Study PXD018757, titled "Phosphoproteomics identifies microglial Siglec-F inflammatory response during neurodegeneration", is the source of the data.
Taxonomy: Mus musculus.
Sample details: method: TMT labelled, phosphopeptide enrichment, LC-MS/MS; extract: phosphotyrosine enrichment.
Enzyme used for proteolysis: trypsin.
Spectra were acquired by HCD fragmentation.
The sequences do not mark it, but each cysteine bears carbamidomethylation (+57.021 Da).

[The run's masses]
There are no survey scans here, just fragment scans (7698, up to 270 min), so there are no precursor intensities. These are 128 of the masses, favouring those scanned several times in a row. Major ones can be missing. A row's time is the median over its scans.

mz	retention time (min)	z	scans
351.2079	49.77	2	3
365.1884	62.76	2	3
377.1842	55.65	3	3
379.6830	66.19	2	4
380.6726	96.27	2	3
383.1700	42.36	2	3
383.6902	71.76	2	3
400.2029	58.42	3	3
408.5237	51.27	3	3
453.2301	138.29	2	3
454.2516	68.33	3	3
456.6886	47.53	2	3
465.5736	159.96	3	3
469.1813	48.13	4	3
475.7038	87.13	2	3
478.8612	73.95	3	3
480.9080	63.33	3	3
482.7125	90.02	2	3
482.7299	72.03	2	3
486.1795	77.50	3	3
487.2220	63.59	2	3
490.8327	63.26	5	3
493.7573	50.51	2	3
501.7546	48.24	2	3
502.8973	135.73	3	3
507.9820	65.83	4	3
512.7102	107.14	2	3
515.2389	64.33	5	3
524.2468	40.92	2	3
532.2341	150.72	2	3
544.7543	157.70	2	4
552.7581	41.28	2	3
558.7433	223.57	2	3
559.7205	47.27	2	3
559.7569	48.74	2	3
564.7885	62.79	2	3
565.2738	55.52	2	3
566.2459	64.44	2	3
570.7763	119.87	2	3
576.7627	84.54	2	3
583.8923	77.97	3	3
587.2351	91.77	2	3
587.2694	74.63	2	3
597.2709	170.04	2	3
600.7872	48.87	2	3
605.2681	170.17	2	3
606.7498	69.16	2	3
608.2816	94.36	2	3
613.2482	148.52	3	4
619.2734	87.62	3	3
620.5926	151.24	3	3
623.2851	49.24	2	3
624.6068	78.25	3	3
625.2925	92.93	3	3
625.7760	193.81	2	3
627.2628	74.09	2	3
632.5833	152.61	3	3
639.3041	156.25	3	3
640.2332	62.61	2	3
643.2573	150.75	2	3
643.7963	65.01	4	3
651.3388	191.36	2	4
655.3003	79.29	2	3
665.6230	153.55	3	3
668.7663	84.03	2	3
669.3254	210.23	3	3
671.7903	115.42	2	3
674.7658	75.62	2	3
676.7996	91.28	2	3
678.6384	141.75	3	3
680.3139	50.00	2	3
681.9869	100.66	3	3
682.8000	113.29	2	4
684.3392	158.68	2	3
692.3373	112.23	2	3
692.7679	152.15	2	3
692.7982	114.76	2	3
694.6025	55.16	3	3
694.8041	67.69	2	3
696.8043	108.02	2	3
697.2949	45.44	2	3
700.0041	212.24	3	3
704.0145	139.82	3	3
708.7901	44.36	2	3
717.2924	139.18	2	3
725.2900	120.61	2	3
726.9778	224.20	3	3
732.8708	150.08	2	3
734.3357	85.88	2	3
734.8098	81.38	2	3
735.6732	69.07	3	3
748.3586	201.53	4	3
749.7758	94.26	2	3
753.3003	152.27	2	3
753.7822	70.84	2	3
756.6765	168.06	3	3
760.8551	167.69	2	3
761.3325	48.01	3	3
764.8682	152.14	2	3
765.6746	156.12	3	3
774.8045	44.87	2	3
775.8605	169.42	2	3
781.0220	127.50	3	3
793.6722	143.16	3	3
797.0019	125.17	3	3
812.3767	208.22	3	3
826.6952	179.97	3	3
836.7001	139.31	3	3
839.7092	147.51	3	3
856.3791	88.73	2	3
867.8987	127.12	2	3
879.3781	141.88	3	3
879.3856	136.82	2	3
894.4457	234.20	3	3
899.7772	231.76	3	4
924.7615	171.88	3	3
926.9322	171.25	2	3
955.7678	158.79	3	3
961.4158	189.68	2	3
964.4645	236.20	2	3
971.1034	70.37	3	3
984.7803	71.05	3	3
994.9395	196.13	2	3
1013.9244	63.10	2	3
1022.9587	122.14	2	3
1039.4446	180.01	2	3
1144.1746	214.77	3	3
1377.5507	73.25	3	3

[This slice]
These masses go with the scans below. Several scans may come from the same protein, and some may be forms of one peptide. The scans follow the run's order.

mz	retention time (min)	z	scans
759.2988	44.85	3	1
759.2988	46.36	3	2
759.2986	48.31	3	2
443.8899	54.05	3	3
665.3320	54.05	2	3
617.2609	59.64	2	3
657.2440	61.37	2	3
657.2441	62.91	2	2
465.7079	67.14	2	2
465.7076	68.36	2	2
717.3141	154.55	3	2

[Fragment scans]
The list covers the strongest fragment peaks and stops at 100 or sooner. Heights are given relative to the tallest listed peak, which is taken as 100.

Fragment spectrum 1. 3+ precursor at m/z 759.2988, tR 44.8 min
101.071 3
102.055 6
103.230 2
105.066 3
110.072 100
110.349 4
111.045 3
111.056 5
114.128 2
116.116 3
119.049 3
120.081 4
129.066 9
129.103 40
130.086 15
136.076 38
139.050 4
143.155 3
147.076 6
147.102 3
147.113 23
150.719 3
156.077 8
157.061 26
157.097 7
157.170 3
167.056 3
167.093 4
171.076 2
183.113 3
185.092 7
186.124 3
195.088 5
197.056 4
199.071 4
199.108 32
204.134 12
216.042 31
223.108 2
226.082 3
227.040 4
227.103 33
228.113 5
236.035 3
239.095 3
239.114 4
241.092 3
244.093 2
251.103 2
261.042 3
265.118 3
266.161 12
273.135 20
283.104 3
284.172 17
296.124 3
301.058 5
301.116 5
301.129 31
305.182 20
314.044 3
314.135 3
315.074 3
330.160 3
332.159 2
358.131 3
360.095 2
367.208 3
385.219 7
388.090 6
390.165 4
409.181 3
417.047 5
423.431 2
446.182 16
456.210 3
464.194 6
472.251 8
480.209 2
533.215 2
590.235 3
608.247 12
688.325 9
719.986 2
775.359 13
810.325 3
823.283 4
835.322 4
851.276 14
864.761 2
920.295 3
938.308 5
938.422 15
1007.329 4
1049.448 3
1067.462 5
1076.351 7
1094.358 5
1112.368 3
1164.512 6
Proposed sequence: HYYSGY(+79.97)SSSPEYSSESTHK
Confidence: probable
Matched peaks: 147.113: y1 +K | 284.172: y2 +H | 385.219: y3 +T | 472.251: y4 +S | 688.325: y6 +SE | 775.359: y7 +S | 938.422: y8 +Y | 1067.462: y9 +E | 1164.512: y10 +P | 301.129: b2 +HY | 464.194: b3 +Y | 608.247: b5 +SG | 851.276: b6 +Y(+79.97) | 938.308: b7 +S | 1112.368: b9 +SS | 129.103: y1-H2O | 130.086: y1-NH3 | 266.161: y2-H2O | 367.208: y3-H2O | 228.113: y4-NH3++ | 1049.448: y9-H2O | 446.182: b3-H2O | 533.215: b4-H2O | 590.235: b5-H2O | 920.295: b7-H2O | 1007.329: b8-H2O | 1094.358: b9-H2O | 273.135: a2 | 823.283: a6 | 157.097: internal SP-CO | 185.092: internal SP | 199.108: internal PE-CO | 223.108: internal YS-CO | 227.103: internal PE | 239.114: internal TH | 251.103: internal YS | 296.124: internal SPE-H2O | 301.058: internal GY(+79.97) | 314.135: internal SPE | 388.090: internal SGY(+79.97) | 390.165: internal PEY | 102.055: immonium E | 110.072: immonium H | 136.076: immonium Y | 216.042: immonium Y(ph)

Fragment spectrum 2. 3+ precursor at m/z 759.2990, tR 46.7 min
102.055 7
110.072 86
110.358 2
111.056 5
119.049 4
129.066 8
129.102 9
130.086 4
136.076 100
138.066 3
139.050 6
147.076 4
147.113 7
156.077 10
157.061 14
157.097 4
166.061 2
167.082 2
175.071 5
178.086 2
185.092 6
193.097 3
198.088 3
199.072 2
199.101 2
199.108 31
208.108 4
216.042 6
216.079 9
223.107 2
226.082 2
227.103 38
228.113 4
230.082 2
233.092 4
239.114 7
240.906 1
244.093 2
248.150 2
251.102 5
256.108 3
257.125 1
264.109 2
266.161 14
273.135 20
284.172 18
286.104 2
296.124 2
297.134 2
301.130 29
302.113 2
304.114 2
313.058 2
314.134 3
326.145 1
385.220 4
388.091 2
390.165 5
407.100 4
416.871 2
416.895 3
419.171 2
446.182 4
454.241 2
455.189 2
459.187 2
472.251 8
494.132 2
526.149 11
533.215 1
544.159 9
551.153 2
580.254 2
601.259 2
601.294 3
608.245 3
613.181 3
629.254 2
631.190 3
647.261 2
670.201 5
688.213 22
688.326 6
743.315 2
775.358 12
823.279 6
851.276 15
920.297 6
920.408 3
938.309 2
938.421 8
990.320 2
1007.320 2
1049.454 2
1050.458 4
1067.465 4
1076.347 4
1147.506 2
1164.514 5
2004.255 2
The same precursor as scan 1, but 2 min later. A modification may sit on another residue here, which would move the fragments between the two sites. Shared peaks include that scan's y2, y3, y4, y6, y7, y8, y9 and y10.
Proposed sequence: HYY(+79.97)SGYSSSPEYSSESTHK
Confidence: confident
Matched peaks: 147.113: y1 +K | 284.172: y2 +H | 385.220: y3 +T | 472.251: y4 +S | 601.294: y5 +E | 688.326: y6 +S | 775.358: y7 +S | 938.421: y8 +Y | 1067.465: y9 +E | 1164.514: y10 +P | 301.130: b2 +HY | 544.159: b3 +Y(+79.97) | 631.190: b4 +S | 688.213: b5 +G | 851.276: b6 +Y | 938.309: b7 +S | 129.102: y1-H2O | 130.086: y1-NH3 | 266.161: y2-H2O | 454.241: y4-H2O | 228.113: y4-NH3++ | 920.408: y8-H2O | 1049.454: y9-H2O | 526.149: b3-H2O | 613.181: b4-H2O | 670.201: b5-H2O | 920.297: b7-H2O | 1007.320: b8-H2O | 273.135: a2 | 823.279: a6 | 147.076: internal SS-CO | 157.061: internal SS-H2O | 157.097: internal SP-CO | 167.082: internal SP-H2O | 175.071: internal SS | 185.092: internal SP | 199.108: internal PE-CO | 223.107: internal YS-CO | 227.103: internal PE | 233.092: internal YS-H2O | 239.114: internal TH | 251.102: internal YS | 286.104: internal SSE-H2O | 296.124: internal SPE-H2O | 304.114: internal SSE | 314.134: internal SPE | 326.145: internal STH | 388.091: internal Y(+79.97)SG | 390.165: internal PEY | 407.100: internal YY(+79.97) | 455.189: internal ESTH | 494.132: internal YY(+79.97)S | 551.153: internal YY(+79.97)SG | 102.055: immonium E | 110.072: immonium H | 136.076: immonium Y | 216.042: immonium Y(ph)

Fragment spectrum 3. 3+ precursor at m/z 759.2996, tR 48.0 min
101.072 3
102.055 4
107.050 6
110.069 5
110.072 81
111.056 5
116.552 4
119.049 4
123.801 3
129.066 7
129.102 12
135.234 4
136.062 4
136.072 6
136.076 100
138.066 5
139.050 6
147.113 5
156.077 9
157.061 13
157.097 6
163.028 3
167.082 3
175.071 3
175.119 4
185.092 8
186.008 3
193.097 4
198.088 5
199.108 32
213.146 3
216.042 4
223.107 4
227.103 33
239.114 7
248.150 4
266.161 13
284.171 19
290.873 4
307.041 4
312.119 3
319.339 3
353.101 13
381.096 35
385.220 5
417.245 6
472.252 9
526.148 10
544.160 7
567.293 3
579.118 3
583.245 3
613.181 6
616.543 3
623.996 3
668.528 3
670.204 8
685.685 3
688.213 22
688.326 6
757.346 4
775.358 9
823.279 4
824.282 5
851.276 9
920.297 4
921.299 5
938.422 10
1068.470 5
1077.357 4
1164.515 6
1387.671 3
The same precursor as scan 2. A modification may sit on another residue here, which would move the fragments between the two sites. Shared peaks include that scan's y1, y2, y3, y4, y6, y7, y8 and y10.
Proposed sequence: HY(+79.97)YSGYSSSPEYSSESTHK
Confidence: confident
Matched peaks: 147.113: y1 +K | 284.171: y2 +H | 385.220: y3 +T | 472.252: y4 +S | 688.326: y6 +SE | 775.358: y7 +S | 938.422: y8 +Y | 1164.515: y10 +PE | 381.096: b2 +HY(+79.97) | 544.160: b3 +Y | 688.213: b5 +SG | 851.276: b6 +Y | 129.102: y1-H2O | 266.161: y2-H2O | 757.346: y7-H2O | 526.148: b3-H2O | 613.181: b4-H2O | 670.204: b5-H2O | 920.297: b7-H2O | 353.101: a2 | 823.279: a6 | 157.061: internal SS-H2O | 157.097: internal SP-CO | 167.082: internal SP-H2O | 175.071: internal SS | 185.092: internal SP | 199.108: internal PE-CO | 227.103: internal PE | 239.114: internal TH | 102.055: immonium E | 110.072: immonium H | 136.076: immonium Y | 216.042: immonium Y(ph)

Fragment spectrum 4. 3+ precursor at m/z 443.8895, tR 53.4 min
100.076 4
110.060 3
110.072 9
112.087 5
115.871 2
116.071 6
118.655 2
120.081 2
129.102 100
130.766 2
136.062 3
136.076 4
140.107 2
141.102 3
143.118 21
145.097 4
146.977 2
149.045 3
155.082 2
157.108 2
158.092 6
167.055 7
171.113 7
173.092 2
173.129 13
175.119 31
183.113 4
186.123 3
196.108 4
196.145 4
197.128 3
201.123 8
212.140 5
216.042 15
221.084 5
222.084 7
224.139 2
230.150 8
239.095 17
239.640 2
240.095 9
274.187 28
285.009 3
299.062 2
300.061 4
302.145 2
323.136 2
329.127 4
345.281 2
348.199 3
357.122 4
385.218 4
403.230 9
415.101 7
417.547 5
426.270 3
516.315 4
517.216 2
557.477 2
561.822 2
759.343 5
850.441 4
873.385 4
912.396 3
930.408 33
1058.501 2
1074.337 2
Proposed sequence: VATKGNY(+79.97)IEVR
Confidence: confident
Matched peaks: 175.119: y1 +R | 274.187: y2 +V | 403.230: y3 +E | 516.315: y4 +I | 759.343: y5 +Y(+79.97) | 873.385: y6 +N | 930.408: y7 +G | 1058.501: y8 +K | 171.113: b2 +VA | 157.108: y1-H2O | 158.092: y1-NH3 | 385.218: y3-H2O | 912.396: y7-H2O | 143.118: a2 | 415.101: internal GNY(+79.97) | 112.087: immonium R-NH3 | 136.076: immonium Y | 216.042: immonium Y(ph)

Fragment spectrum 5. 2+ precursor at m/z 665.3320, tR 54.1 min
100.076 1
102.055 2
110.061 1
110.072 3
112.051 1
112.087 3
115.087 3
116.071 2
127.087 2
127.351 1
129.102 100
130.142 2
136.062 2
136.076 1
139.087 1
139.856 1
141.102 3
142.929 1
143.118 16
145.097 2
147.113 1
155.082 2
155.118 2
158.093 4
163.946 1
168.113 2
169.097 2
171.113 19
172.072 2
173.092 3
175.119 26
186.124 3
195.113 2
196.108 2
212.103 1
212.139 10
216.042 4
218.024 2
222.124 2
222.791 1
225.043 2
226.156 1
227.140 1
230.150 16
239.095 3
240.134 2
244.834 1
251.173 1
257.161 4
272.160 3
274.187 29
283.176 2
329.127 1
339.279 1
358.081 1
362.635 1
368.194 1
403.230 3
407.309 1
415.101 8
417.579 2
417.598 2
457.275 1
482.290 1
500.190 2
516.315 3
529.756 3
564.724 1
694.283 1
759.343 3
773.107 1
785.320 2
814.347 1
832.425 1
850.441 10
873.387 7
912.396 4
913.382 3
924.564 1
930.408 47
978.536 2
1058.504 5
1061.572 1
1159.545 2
The same neutral mass as scan 4, at another charge. Shared peaks include that scan's y1, y2, y3, y4, y5, y6, y7 and y8.
Proposed sequence: VATKGNY(+79.97)IEVR
Confidence: confident
Matched peaks: 175.119: y1 +R | 274.187: y2 +V | 403.230: y3 +E | 516.315: y4 +I | 759.343: y5 +Y(+79.97) | 873.387: y6 +N | 930.408: y7 +G | 1058.504: y8 +K | 529.756: y8++ | 1159.545: y9 +T | 171.113: b2 +VA | 272.160: b3 +T | 457.275: b5 +KG | 814.347: b7 +NY(+79.97) | 158.093: y1-NH3 | 257.161: y2-NH3 | 912.396: y7-H2O | 913.382: y7-NH3 | 143.118: a2 | 145.097: internal AT-CO | 155.082: internal AT-H2O | 172.072: internal GN | 173.092: internal AT | 186.124: internal KG | 212.139: internal TK-H2O | 230.150: internal TK | 358.081: internal NY(+79.97) | 415.101: internal GNY(+79.97) | 102.055: immonium E | 112.087: immonium R-NH3 | 136.076: immonium Y | 216.042: immonium Y(ph)

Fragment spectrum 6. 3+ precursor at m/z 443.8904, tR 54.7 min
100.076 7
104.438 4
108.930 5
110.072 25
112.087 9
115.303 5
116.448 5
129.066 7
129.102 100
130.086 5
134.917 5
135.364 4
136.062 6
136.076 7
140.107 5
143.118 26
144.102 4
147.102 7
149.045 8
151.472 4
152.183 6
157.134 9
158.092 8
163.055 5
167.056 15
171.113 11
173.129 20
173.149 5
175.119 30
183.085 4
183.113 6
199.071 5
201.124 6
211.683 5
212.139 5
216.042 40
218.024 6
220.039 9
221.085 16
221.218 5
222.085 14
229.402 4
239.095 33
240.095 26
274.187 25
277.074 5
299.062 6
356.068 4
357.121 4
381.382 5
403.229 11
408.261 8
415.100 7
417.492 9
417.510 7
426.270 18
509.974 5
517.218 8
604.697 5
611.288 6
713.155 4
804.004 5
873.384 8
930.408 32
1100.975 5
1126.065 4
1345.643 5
The same neutral mass as scan 5, in a different charge state. The peaks in common include that scan's b2, y1, y2, y3, y6 and y7.
Proposed sequence: VATKGNY(+79.97)IEVR
Confidence: confident
Matched peaks: 175.119: y1 +R | 274.187: y2 +V | 403.229: y3 +E | 873.384: y6 +NY(+79.97)I | 930.408: y7 +G | 171.113: b2 +VA | 158.092: y1-NH3 | 143.118: a2 | 415.100: internal GNY(+79.97) | 112.087: immonium R-NH3 | 136.076: immonium Y | 216.042: immonium Y(ph)

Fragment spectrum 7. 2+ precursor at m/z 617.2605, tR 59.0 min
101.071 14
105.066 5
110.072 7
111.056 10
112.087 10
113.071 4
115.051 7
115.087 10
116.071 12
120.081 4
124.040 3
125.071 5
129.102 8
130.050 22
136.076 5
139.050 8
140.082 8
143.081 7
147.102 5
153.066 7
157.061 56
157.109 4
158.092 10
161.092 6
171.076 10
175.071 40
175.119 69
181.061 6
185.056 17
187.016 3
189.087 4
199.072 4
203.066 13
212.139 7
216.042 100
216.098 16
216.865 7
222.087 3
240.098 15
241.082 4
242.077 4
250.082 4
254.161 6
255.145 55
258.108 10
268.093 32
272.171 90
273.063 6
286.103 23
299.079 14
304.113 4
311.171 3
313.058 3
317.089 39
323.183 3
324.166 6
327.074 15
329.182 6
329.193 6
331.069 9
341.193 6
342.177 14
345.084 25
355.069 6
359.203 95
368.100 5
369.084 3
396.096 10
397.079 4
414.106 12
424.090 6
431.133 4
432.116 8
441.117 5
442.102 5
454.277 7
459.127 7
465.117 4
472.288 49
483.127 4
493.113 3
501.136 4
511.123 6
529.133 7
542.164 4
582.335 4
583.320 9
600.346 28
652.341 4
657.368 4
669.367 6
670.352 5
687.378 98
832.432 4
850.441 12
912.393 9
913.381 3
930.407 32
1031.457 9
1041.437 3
Proposed sequence: DSTY(+79.97)SQLSPR
Confidence: probable
Matched peaks: 175.119: y1 +R | 272.171: y2 +P | 359.203: y3 +S | 472.288: y4 +L | 600.346: y5 +Q | 687.378: y6 +S | 930.407: y7 +Y(+79.97) | 1031.457: y8 +T | 203.066: b2 +DS | 304.113: b3 +T | 157.109: y1-H2O | 158.092: y1-NH3 | 254.161: y2-H2O | 255.145: y2-NH3 | 341.193: y3-H2O | 342.177: y3-NH3 | 454.277: y4-H2O | 582.335: y5-H2O | 583.320: y5-NH3 | 669.367: y6-H2O | 670.352: y6-NH3 | 912.393: y7-H2O | 913.381: y7-NH3 | 185.056: b2-H2O | 286.103: b3-H2O | 529.133: b4-H2O | 175.071: a2 | 161.092: internal ST-CO | 171.076: internal ST-H2O | 189.087: internal ST | 216.098: internal SQ | 311.171: internal SQL-H2O | 313.058: internal Y(+79.97)S-H2O | 317.089: internal TY(+79.97)-CO | 327.074: internal TY(+79.97)-H2O | 329.182: internal SQL | 331.069: internal Y(+79.97)S | 345.084: internal TY(+79.97) | 414.106: internal STY(+79.97)-H2O | 432.116: internal STY(+79.97) | 441.117: internal Y(+79.97)SQ-H2O | 459.127: internal Y(+79.97)SQ | 101.071: immonium Q | 112.087: immonium R-NH3 | 136.076: immonium Y | 216.042: immonium Y(ph)

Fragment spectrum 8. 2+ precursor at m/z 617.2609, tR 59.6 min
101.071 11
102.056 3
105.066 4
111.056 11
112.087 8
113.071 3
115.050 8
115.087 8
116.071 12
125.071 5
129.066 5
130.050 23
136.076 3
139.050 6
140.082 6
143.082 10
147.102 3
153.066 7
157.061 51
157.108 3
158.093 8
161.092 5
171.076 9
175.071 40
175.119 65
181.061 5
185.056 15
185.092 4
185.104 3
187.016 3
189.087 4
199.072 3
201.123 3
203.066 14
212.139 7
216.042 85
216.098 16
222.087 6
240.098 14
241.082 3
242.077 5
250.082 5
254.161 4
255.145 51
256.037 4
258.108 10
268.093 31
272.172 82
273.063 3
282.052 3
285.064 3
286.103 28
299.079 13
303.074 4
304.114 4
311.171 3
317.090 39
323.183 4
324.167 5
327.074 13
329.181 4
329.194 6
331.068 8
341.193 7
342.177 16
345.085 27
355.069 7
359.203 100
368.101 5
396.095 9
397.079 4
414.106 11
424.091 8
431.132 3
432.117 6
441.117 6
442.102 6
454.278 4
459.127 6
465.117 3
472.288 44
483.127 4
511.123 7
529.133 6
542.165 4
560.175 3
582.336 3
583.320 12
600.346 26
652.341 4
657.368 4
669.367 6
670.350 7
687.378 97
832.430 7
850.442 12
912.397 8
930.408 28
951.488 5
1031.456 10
The same precursor as scan 7. Recurring here: that scan's y1, y2, y3, y4, y5, y6, y7 and y8.
Proposed sequence: DSTY(+79.97)SQLSPR
Confidence: likely
Close rivals: DST(+79.97)YSQLSPR (unlikely); DS(+79.97)TYSQLSPR (unlikely)
The site of the modification is ambiguous.
Matched peaks, taking the likeliest candidate: 175.119: y1 +R | 272.172: y2 +P | 359.203: y3 +S | 472.288: y4 +L | 600.346: y5 +Q | 687.378: y6 +S | 930.408: y7 +Y(+79.97) | 1031.456: y8 +T | 203.066: b2 +DS | 304.114: b3 +T | 157.108: y1-H2O | 158.093: y1-NH3 | 254.161: y2-H2O | 255.145: y2-NH3 | 341.193: y3-H2O | 342.177: y3-NH3 | 454.278: y4-H2O | 582.336: y5-H2O | 583.320: y5-NH3 | 669.367: y6-H2O | 670.350: y6-NH3 | 912.397: y7-H2O | 185.056: b2-H2O | 286.103: b3-H2O | 529.133: b4-H2O | 175.071: a2 | 161.092: internal ST-CO | 171.076: internal ST-H2O | 185.092: internal SP | 189.087: internal ST | 201.123: internal LS | 216.098: internal SQ | 303.074: internal Y(+79.97)S-CO | 311.171: internal SQL-H2O | 317.090: internal TY(+79.97)-CO | 327.074: internal TY(+79.97)-H2O | 329.181: internal SQL | 331.068: internal Y(+79.97)S | 345.085: internal TY(+79.97) | 414.106: internal STY(+79.97)-H2O | 432.117: internal STY(+79.97) | 441.117: internal Y(+79.97)SQ-H2O | 459.127: internal Y(+79.97)SQ | 560.175: internal TY(+79.97)SQ | 101.071: immonium Q | 112.087: immonium R-NH3 | 136.076: immonium Y | 216.042: immonium Y(ph)

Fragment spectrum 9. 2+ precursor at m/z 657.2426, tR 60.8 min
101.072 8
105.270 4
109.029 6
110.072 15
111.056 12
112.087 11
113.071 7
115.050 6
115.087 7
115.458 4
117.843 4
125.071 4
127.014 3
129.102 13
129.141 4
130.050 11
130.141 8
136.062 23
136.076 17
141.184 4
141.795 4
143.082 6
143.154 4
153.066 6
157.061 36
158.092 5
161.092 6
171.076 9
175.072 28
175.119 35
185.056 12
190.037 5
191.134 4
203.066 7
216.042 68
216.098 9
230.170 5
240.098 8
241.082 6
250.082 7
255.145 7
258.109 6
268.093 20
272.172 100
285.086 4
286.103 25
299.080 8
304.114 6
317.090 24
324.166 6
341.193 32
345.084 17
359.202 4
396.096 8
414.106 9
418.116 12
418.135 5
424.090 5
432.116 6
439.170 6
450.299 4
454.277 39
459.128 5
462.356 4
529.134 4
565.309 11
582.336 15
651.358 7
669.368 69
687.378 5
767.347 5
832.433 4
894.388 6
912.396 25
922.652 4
Against scan 7, this peptide measures about 79.96 Da heavier. The peaks in common include scan 7's b2, b3, y1 and y2. Shifted by that mass: that scan's y3 to 439.170, y6 to 767.347.
Proposed sequence: DSTY(+79.97)SQLS(+79.97)PR
Confidence: probable
Close rivals: DST(+79.97)YSQLS(+79.97)PR (unlikely)
The site of the modification is ambiguous.
Matched peaks, taking the likeliest candidate: 175.119: y1 +R | 272.172: y2 +P | 439.170: y3 +S(+79.97) | 767.347: y6 +SQL | 203.066: b2 +DS | 304.114: b3 +T | 158.092: y1-NH3 | 255.145: y2-NH3 | 341.193: y3-H3PO4 | 454.277: y4-H3PO4 | 582.336: y5-H3PO4 | 669.368: y6-H3PO4 | 912.396: y7-H3PO4 | 185.056: b2-H2O | 286.103: b3-H2O | 529.134: b4-H2O | 175.072: a2 | 216.098: internal SQ | 317.090: internal TY(+79.97)-CO | 345.084: internal TY(+79.97) | 414.106: internal STY(+79.97)-H2O | 432.116: internal STY(+79.97) | 459.128: internal Y(+79.97)SQ | 101.072: immonium Q | 112.087: immonium R-NH3 | 136.076: immonium Y | 216.042: immonium Y(ph)

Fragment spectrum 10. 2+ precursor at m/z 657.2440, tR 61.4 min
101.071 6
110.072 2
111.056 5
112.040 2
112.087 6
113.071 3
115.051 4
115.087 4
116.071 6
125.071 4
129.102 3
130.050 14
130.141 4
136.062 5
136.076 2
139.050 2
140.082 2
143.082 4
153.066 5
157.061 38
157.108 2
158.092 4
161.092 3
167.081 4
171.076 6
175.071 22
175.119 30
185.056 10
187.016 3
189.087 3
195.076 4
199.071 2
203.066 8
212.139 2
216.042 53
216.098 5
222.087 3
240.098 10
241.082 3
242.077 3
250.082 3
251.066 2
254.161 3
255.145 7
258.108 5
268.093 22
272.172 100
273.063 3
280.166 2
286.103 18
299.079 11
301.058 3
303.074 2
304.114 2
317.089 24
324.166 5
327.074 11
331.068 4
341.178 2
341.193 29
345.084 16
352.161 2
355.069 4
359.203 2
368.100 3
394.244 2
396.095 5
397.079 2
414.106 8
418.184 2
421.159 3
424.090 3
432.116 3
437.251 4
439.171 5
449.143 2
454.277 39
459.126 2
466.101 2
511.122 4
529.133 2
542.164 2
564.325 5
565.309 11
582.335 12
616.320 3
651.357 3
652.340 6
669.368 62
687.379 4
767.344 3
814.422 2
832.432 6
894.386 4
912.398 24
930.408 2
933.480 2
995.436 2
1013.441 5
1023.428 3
Proposed sequence: DST(+79.97)YSQLS(+79.97)PR
Confidence: possible
Close rivals: DSTY(+79.97)SQLS(+79.97)PR (unlikely); DS(+79.97)TYSQLS(+79.97)PR (unlikely)
The site of the modification is ambiguous.
Matched peaks, taking the likeliest candidate: 175.119: y1 +R | 272.172: y2 +P | 439.171: y3 +S(+79.97) | 767.344: y6 +SQL | 930.408: y7 +Y | 203.066: b2 +DS | 157.108: y1-H2O | 158.092: y1-NH3 | 254.161: y2-H2O | 255.145: y2-NH3 | 341.193: y3-H3PO4 | 421.159: y3-H2O | 454.277: y4-H3PO4 | 582.335: y5-H3PO4 | 669.368: y6-H3PO4 | 832.432: y7-H3PO4 | 912.398: y7-H2O | 1013.441: y8-H3PO4 | 185.056: b2-H2O | 286.103: b3-H3PO4 | 529.133: b4-H2O | 175.071: a2 | 216.098: internal SQ | 317.089: internal T(+79.97)Y-CO | 327.074: internal T(+79.97)Y-H2O | 345.084: internal T(+79.97)Y | 414.106: internal ST(+79.97)Y-H2O | 432.116: internal ST(+79.97)Y | 101.071: immonium Q | 112.087: immonium R-NH3 | 136.076: immonium Y

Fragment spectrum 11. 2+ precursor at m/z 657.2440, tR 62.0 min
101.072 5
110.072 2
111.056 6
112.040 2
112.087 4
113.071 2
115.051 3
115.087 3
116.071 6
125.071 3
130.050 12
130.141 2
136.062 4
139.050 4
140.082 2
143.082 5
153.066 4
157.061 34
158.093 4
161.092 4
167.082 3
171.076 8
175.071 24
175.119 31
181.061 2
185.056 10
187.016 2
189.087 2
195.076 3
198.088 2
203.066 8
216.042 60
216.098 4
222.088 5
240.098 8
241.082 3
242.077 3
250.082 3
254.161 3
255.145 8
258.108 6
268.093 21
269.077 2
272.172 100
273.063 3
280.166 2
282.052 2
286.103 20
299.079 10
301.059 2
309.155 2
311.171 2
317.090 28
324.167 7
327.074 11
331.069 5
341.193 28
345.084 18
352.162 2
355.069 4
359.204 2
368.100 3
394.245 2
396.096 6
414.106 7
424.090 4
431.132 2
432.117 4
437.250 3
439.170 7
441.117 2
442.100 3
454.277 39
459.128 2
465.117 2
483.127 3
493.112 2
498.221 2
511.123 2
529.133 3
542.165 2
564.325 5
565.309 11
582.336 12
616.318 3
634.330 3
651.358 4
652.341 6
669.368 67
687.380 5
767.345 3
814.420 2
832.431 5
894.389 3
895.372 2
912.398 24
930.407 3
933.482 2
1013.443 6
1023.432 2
Same precursor as scan 9. A modification may sit on another residue here, which would move the fragments between the two sites. Shared peaks include scan 9's b2, y1, y2, y3 and y6.
Proposed sequence: DST(+79.97)YSQLS(+79.97)PR
Confidence: likely
Close rivals: DS(+79.97)TYSQLS(+79.97)PR (unlikely)
The site of the modification is ambiguous.
Matched peaks, taking the likeliest candidate: 175.119: y1 +R | 272.172: y2 +P | 439.170: y3 +S(+79.97) | 767.345: y6 +SQL | 930.407: y7 +Y | 203.066: b2 +DS | 158.093: y1-NH3 | 254.161: y2-H2O | 255.145: y2-NH3 | 341.193: y3-H3PO4 | 454.277: y4-H3PO4 | 582.336: y5-H3PO4 | 669.368: y6-H3PO4 | 832.431: y7-H3PO4 | 912.398: y7-H2O | 1013.443: y8-H3PO4 | 185.056: b2-H2O | 286.103: b3-H3PO4 | 529.133: b4-H2O | 175.071: a2 | 198.088: internal SQ-H2O | 216.098: internal SQ | 317.090: internal T(+79.97)Y-CO | 327.074: internal T(+79.97)Y-H2O | 345.084: internal T(+79.97)Y | 414.106: internal ST(+79.97)Y-H2O | 432.117: internal ST(+79.97)Y | 101.072: immonium Q | 112.087: immonium R-NH3

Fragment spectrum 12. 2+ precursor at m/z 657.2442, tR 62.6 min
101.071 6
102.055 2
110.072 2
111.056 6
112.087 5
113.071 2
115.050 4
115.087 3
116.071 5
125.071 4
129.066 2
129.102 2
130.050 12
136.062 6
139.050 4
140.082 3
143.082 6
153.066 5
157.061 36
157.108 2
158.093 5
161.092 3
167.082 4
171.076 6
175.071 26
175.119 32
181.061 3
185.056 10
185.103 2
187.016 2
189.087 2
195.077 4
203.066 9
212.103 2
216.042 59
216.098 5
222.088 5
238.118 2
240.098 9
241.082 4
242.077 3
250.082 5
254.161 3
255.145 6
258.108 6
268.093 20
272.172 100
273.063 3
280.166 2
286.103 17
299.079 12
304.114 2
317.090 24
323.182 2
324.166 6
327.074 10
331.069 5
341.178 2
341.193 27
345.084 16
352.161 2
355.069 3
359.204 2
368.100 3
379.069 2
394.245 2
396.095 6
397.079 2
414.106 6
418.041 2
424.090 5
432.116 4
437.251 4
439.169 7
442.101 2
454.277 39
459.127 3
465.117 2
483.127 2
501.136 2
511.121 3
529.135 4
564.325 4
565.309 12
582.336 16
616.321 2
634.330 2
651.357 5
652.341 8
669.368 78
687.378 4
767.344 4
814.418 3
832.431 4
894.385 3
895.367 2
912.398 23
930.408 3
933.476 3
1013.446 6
Proposed sequence: DSTY(+79.97)SQLS(+79.97)PR
Confidence: unlikely
Close rivals: DST(+79.97)YSQLS(+79.97)PR (unlikely); DS(+79.97)TYSQLS(+79.97)PR (unlikely)
The site of the modification is ambiguous.
Matched peaks, taking the likeliest candidate: 175.119: y1 +R | 272.172: y2 +P | 439.169: y3 +S(+79.97) | 767.344: y6 +SQL | 203.066: b2 +DS | 304.114: b3 +T | 157.108: y1-H2O | 158.093: y1-NH3 | 254.161: y2-H2O | 255.145: y2-NH3 | 341.193: y3-H3PO4 | 454.277: y4-H3PO4 | 582.336: y5-H3PO4 | 669.368: y6-H3PO4 | 912.398: y7-H3PO4 | 1013.446: y8-H3PO4 | 185.056: b2-H2O | 286.103: b3-H2O | 529.135: b4-H2O | 175.071: a2 | 161.092: internal ST-CO | 171.076: internal ST-H2O | 189.087: internal ST | 216.098: internal SQ | 317.090: internal TY(+79.97)-CO | 327.074: internal TY(+79.97)-H2O | 331.069: internal Y(+79.97)S | 345.084: internal TY(+79.97) | 414.106: internal STY(+79.97)-H2O | 432.116: internal STY(+79.97) | 459.127: internal Y(+79.97)SQ | 101.071: immonium Q | 112.087: immonium R-NH3 | 216.042: immonium Y(ph)

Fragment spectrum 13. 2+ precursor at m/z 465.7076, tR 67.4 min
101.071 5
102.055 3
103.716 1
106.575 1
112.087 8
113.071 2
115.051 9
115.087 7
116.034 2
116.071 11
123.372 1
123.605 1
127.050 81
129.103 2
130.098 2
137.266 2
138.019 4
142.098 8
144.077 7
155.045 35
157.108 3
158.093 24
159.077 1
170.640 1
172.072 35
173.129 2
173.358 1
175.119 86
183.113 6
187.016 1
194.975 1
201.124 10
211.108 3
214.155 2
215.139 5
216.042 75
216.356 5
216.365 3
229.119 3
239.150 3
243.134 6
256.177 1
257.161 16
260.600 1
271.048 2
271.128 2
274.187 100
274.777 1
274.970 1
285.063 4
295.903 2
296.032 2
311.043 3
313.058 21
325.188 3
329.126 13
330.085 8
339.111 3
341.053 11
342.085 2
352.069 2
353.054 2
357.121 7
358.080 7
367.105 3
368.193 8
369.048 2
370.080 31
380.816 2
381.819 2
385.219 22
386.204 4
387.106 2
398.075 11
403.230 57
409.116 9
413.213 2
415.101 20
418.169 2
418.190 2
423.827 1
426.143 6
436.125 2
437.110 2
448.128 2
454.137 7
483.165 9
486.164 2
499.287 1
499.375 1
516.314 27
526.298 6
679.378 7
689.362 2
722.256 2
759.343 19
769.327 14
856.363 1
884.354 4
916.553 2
Against scan 4, this peptide measures about 399.25 Da lighter. Shared peaks include that scan's y1, y2, y3, y4 and y5.
Proposed sequence: GNY(+79.97)IEVR
Confidence: confident
Matched peaks: 175.119: y1 +R | 274.187: y2 +V | 403.230: y3 +E | 516.314: y4 +I | 759.343: y5 +Y(+79.97) | 172.072: b2 +GN | 415.101: b3 +Y(+79.97) | 157.108: y1-H2O | 158.093: y1-NH3 | 256.177: y2-H2O | 257.161: y2-NH3 | 385.219: y3-H2O | 386.204: y3-NH3 | 499.287: y4-NH3 | 856.363: y6-NH3 | 155.045: b2-NH3 | 398.075: b3-NH3 | 144.077: a2 | 387.106: a3 | 201.124: internal EV-CO | 211.108: internal EV-H2O | 215.139: internal IE-CO | 229.119: internal EV | 243.134: internal IE | 329.126: internal Y(+79.97)I-CO | 330.085: internal NY(+79.97)-CO | 357.121: internal Y(+79.97)I | 358.080: internal NY(+79.97) | 486.164: internal Y(+79.97)IE | 102.055: immonium E | 112.087: immonium R-NH3 | 216.042: immonium Y(ph)

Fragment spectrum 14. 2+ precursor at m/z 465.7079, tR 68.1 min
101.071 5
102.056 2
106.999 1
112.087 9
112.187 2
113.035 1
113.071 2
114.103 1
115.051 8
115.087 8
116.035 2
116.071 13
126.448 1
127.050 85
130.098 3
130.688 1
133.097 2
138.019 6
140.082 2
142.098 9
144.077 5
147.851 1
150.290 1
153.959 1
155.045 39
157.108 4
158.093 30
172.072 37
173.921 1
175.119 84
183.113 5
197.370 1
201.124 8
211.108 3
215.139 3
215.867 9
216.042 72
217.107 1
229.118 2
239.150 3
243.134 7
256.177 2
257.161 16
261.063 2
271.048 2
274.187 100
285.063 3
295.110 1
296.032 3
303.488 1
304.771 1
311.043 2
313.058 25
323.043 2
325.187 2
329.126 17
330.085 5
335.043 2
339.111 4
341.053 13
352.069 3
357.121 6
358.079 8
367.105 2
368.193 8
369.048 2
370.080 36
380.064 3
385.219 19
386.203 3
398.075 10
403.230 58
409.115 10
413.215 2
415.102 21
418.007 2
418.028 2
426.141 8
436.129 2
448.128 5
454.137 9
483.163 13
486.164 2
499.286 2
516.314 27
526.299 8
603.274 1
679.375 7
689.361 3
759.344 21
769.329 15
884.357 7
Same precursor as scan 13. The peaks in common include that scan's b2, b3, y1, y2, y3, y4 and y5.
Proposed sequence: GNY(+79.97)IEVR
Confidence: confident
Matched peaks: 175.119: y1 +R | 274.187: y2 +V | 403.230: y3 +E | 516.314: y4 +I | 759.344: y5 +Y(+79.97) | 172.072: b2 +GN | 415.102: b3 +Y(+79.97) | 157.108: y1-H2O | 158.093: y1-NH3 | 256.177: y2-H2O | 257.161: y2-NH3 | 385.219: y3-H2O | 386.203: y3-NH3 | 499.286: y4-NH3 | 155.045: b2-NH3 | 398.075: b3-NH3 | 144.077: a2 | 201.124: internal EV-CO | 211.108: internal EV-H2O | 215.139: internal IE-CO | 229.118: internal EV | 243.134: internal IE | 329.126: internal Y(+79.97)I-CO | 330.085: internal NY(+79.97)-CO | 357.121: internal Y(+79.97)I | 358.079: internal NY(+79.97) | 486.164: internal Y(+79.97)IE | 102.056: immonium E | 112.087: immonium R-NH3 | 216.042: immonium Y(ph)

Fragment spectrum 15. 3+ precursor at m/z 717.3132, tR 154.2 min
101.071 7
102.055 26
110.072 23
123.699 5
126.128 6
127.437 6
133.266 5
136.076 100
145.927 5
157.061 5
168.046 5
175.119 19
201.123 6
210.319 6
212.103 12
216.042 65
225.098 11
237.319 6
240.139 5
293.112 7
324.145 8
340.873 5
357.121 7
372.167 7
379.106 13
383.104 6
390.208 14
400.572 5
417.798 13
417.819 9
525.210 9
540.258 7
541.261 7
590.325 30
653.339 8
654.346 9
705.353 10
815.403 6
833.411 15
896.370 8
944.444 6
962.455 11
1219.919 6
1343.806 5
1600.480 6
Proposed sequence: HSFPALY(+79.97)YEEGADSLSQR
Confidence: probable
Matched peaks: 175.119: y1 +R | 390.208: y3 +SQ | 590.325: y5 +SL | 705.353: y6 +D | 833.411: y8 +GA | 962.455: y9 +E | 225.098: b2 +HS | 372.167: b3 +F | 540.258: b5 +PA | 653.339: b6 +L | 896.370: b7 +Y(+79.97) | 815.403: y8-H2O | 944.444: y9-H2O | 201.123: internal SL | 293.112: internal YE | 357.121: internal LY(+79.97) | 525.210: internal PALY(+79.97) | 101.071: immonium Q | 102.055: immonium E | 110.072: immonium H | 136.076: immonium Y | 216.042: immonium Y(ph)

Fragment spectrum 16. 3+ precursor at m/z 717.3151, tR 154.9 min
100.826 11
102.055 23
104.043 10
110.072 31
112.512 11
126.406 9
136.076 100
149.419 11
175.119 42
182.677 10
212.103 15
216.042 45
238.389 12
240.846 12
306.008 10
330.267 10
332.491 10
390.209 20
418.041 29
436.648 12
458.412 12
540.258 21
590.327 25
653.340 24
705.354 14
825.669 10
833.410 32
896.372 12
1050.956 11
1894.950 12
Same precursor as scan 15. Shared peaks include scan 15's b5, b6, b7, y1, y3, y5, y6 and y8.
Proposed sequence: HSFPALY(+79.97)YEEGADSLSQR
Confidence: probable
Matched peaks: 175.119: y1 +R | 390.209: y3 +SQ | 590.327: y5 +SL | 705.354: y6 +D | 833.410: y8 +GA | 540.258: b5 | 653.340: b6 +L | 896.372: b7 +Y(+79.97) | 102.055: immonium E | 110.072: immonium H | 136.076: immonium Y | 216.042: immonium Y(ph)

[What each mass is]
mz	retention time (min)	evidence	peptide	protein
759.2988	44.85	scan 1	HYYSGY(+79.97)SSSPEYSSESTHK	Elfn2
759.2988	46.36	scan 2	HYY(+79.97)SGYSSSPEYSSESTHK	Elfn2
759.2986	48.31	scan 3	HY(+79.97)YSGYSSSPEYSSESTHK	Elfn2
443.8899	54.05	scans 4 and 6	VATKGNY(+79.97)IEVR	Elfn2
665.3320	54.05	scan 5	VATKGNY(+79.97)IEVR	Elfn2
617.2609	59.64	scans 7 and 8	DSTY(+79.97)SQLSPR	Elfn2
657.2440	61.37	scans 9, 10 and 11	DSTY(+79.97)SQLS(+79.97)PR (site uncertain)	Elfn2
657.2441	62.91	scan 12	DSTY(+79.97)SQLS(+79.97)PR (site uncertain)	Elfn2
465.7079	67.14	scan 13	GNY(+79.97)IEVR	Elfn2 (or a close relative)
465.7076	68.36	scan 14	GNY(+79.97)IEVR	Elfn2 (or a close relative)
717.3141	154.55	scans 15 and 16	HSFPALY(+79.97)YEEGADSLSQR	Elfn2

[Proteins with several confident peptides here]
- Scans 1, 2, 3, 4, 5, 6, 7, 8, 9, 10, 11, 12, 13, 14, 15 and 16: 5 peptides of Protein phosphatase 1 regulatory subunit 29 (Elfn2, Q68FM6). These scans cover residues 496-506, 713-730 and 743-771 of its 823 residues. 1 of the peptides could also come from a close relative.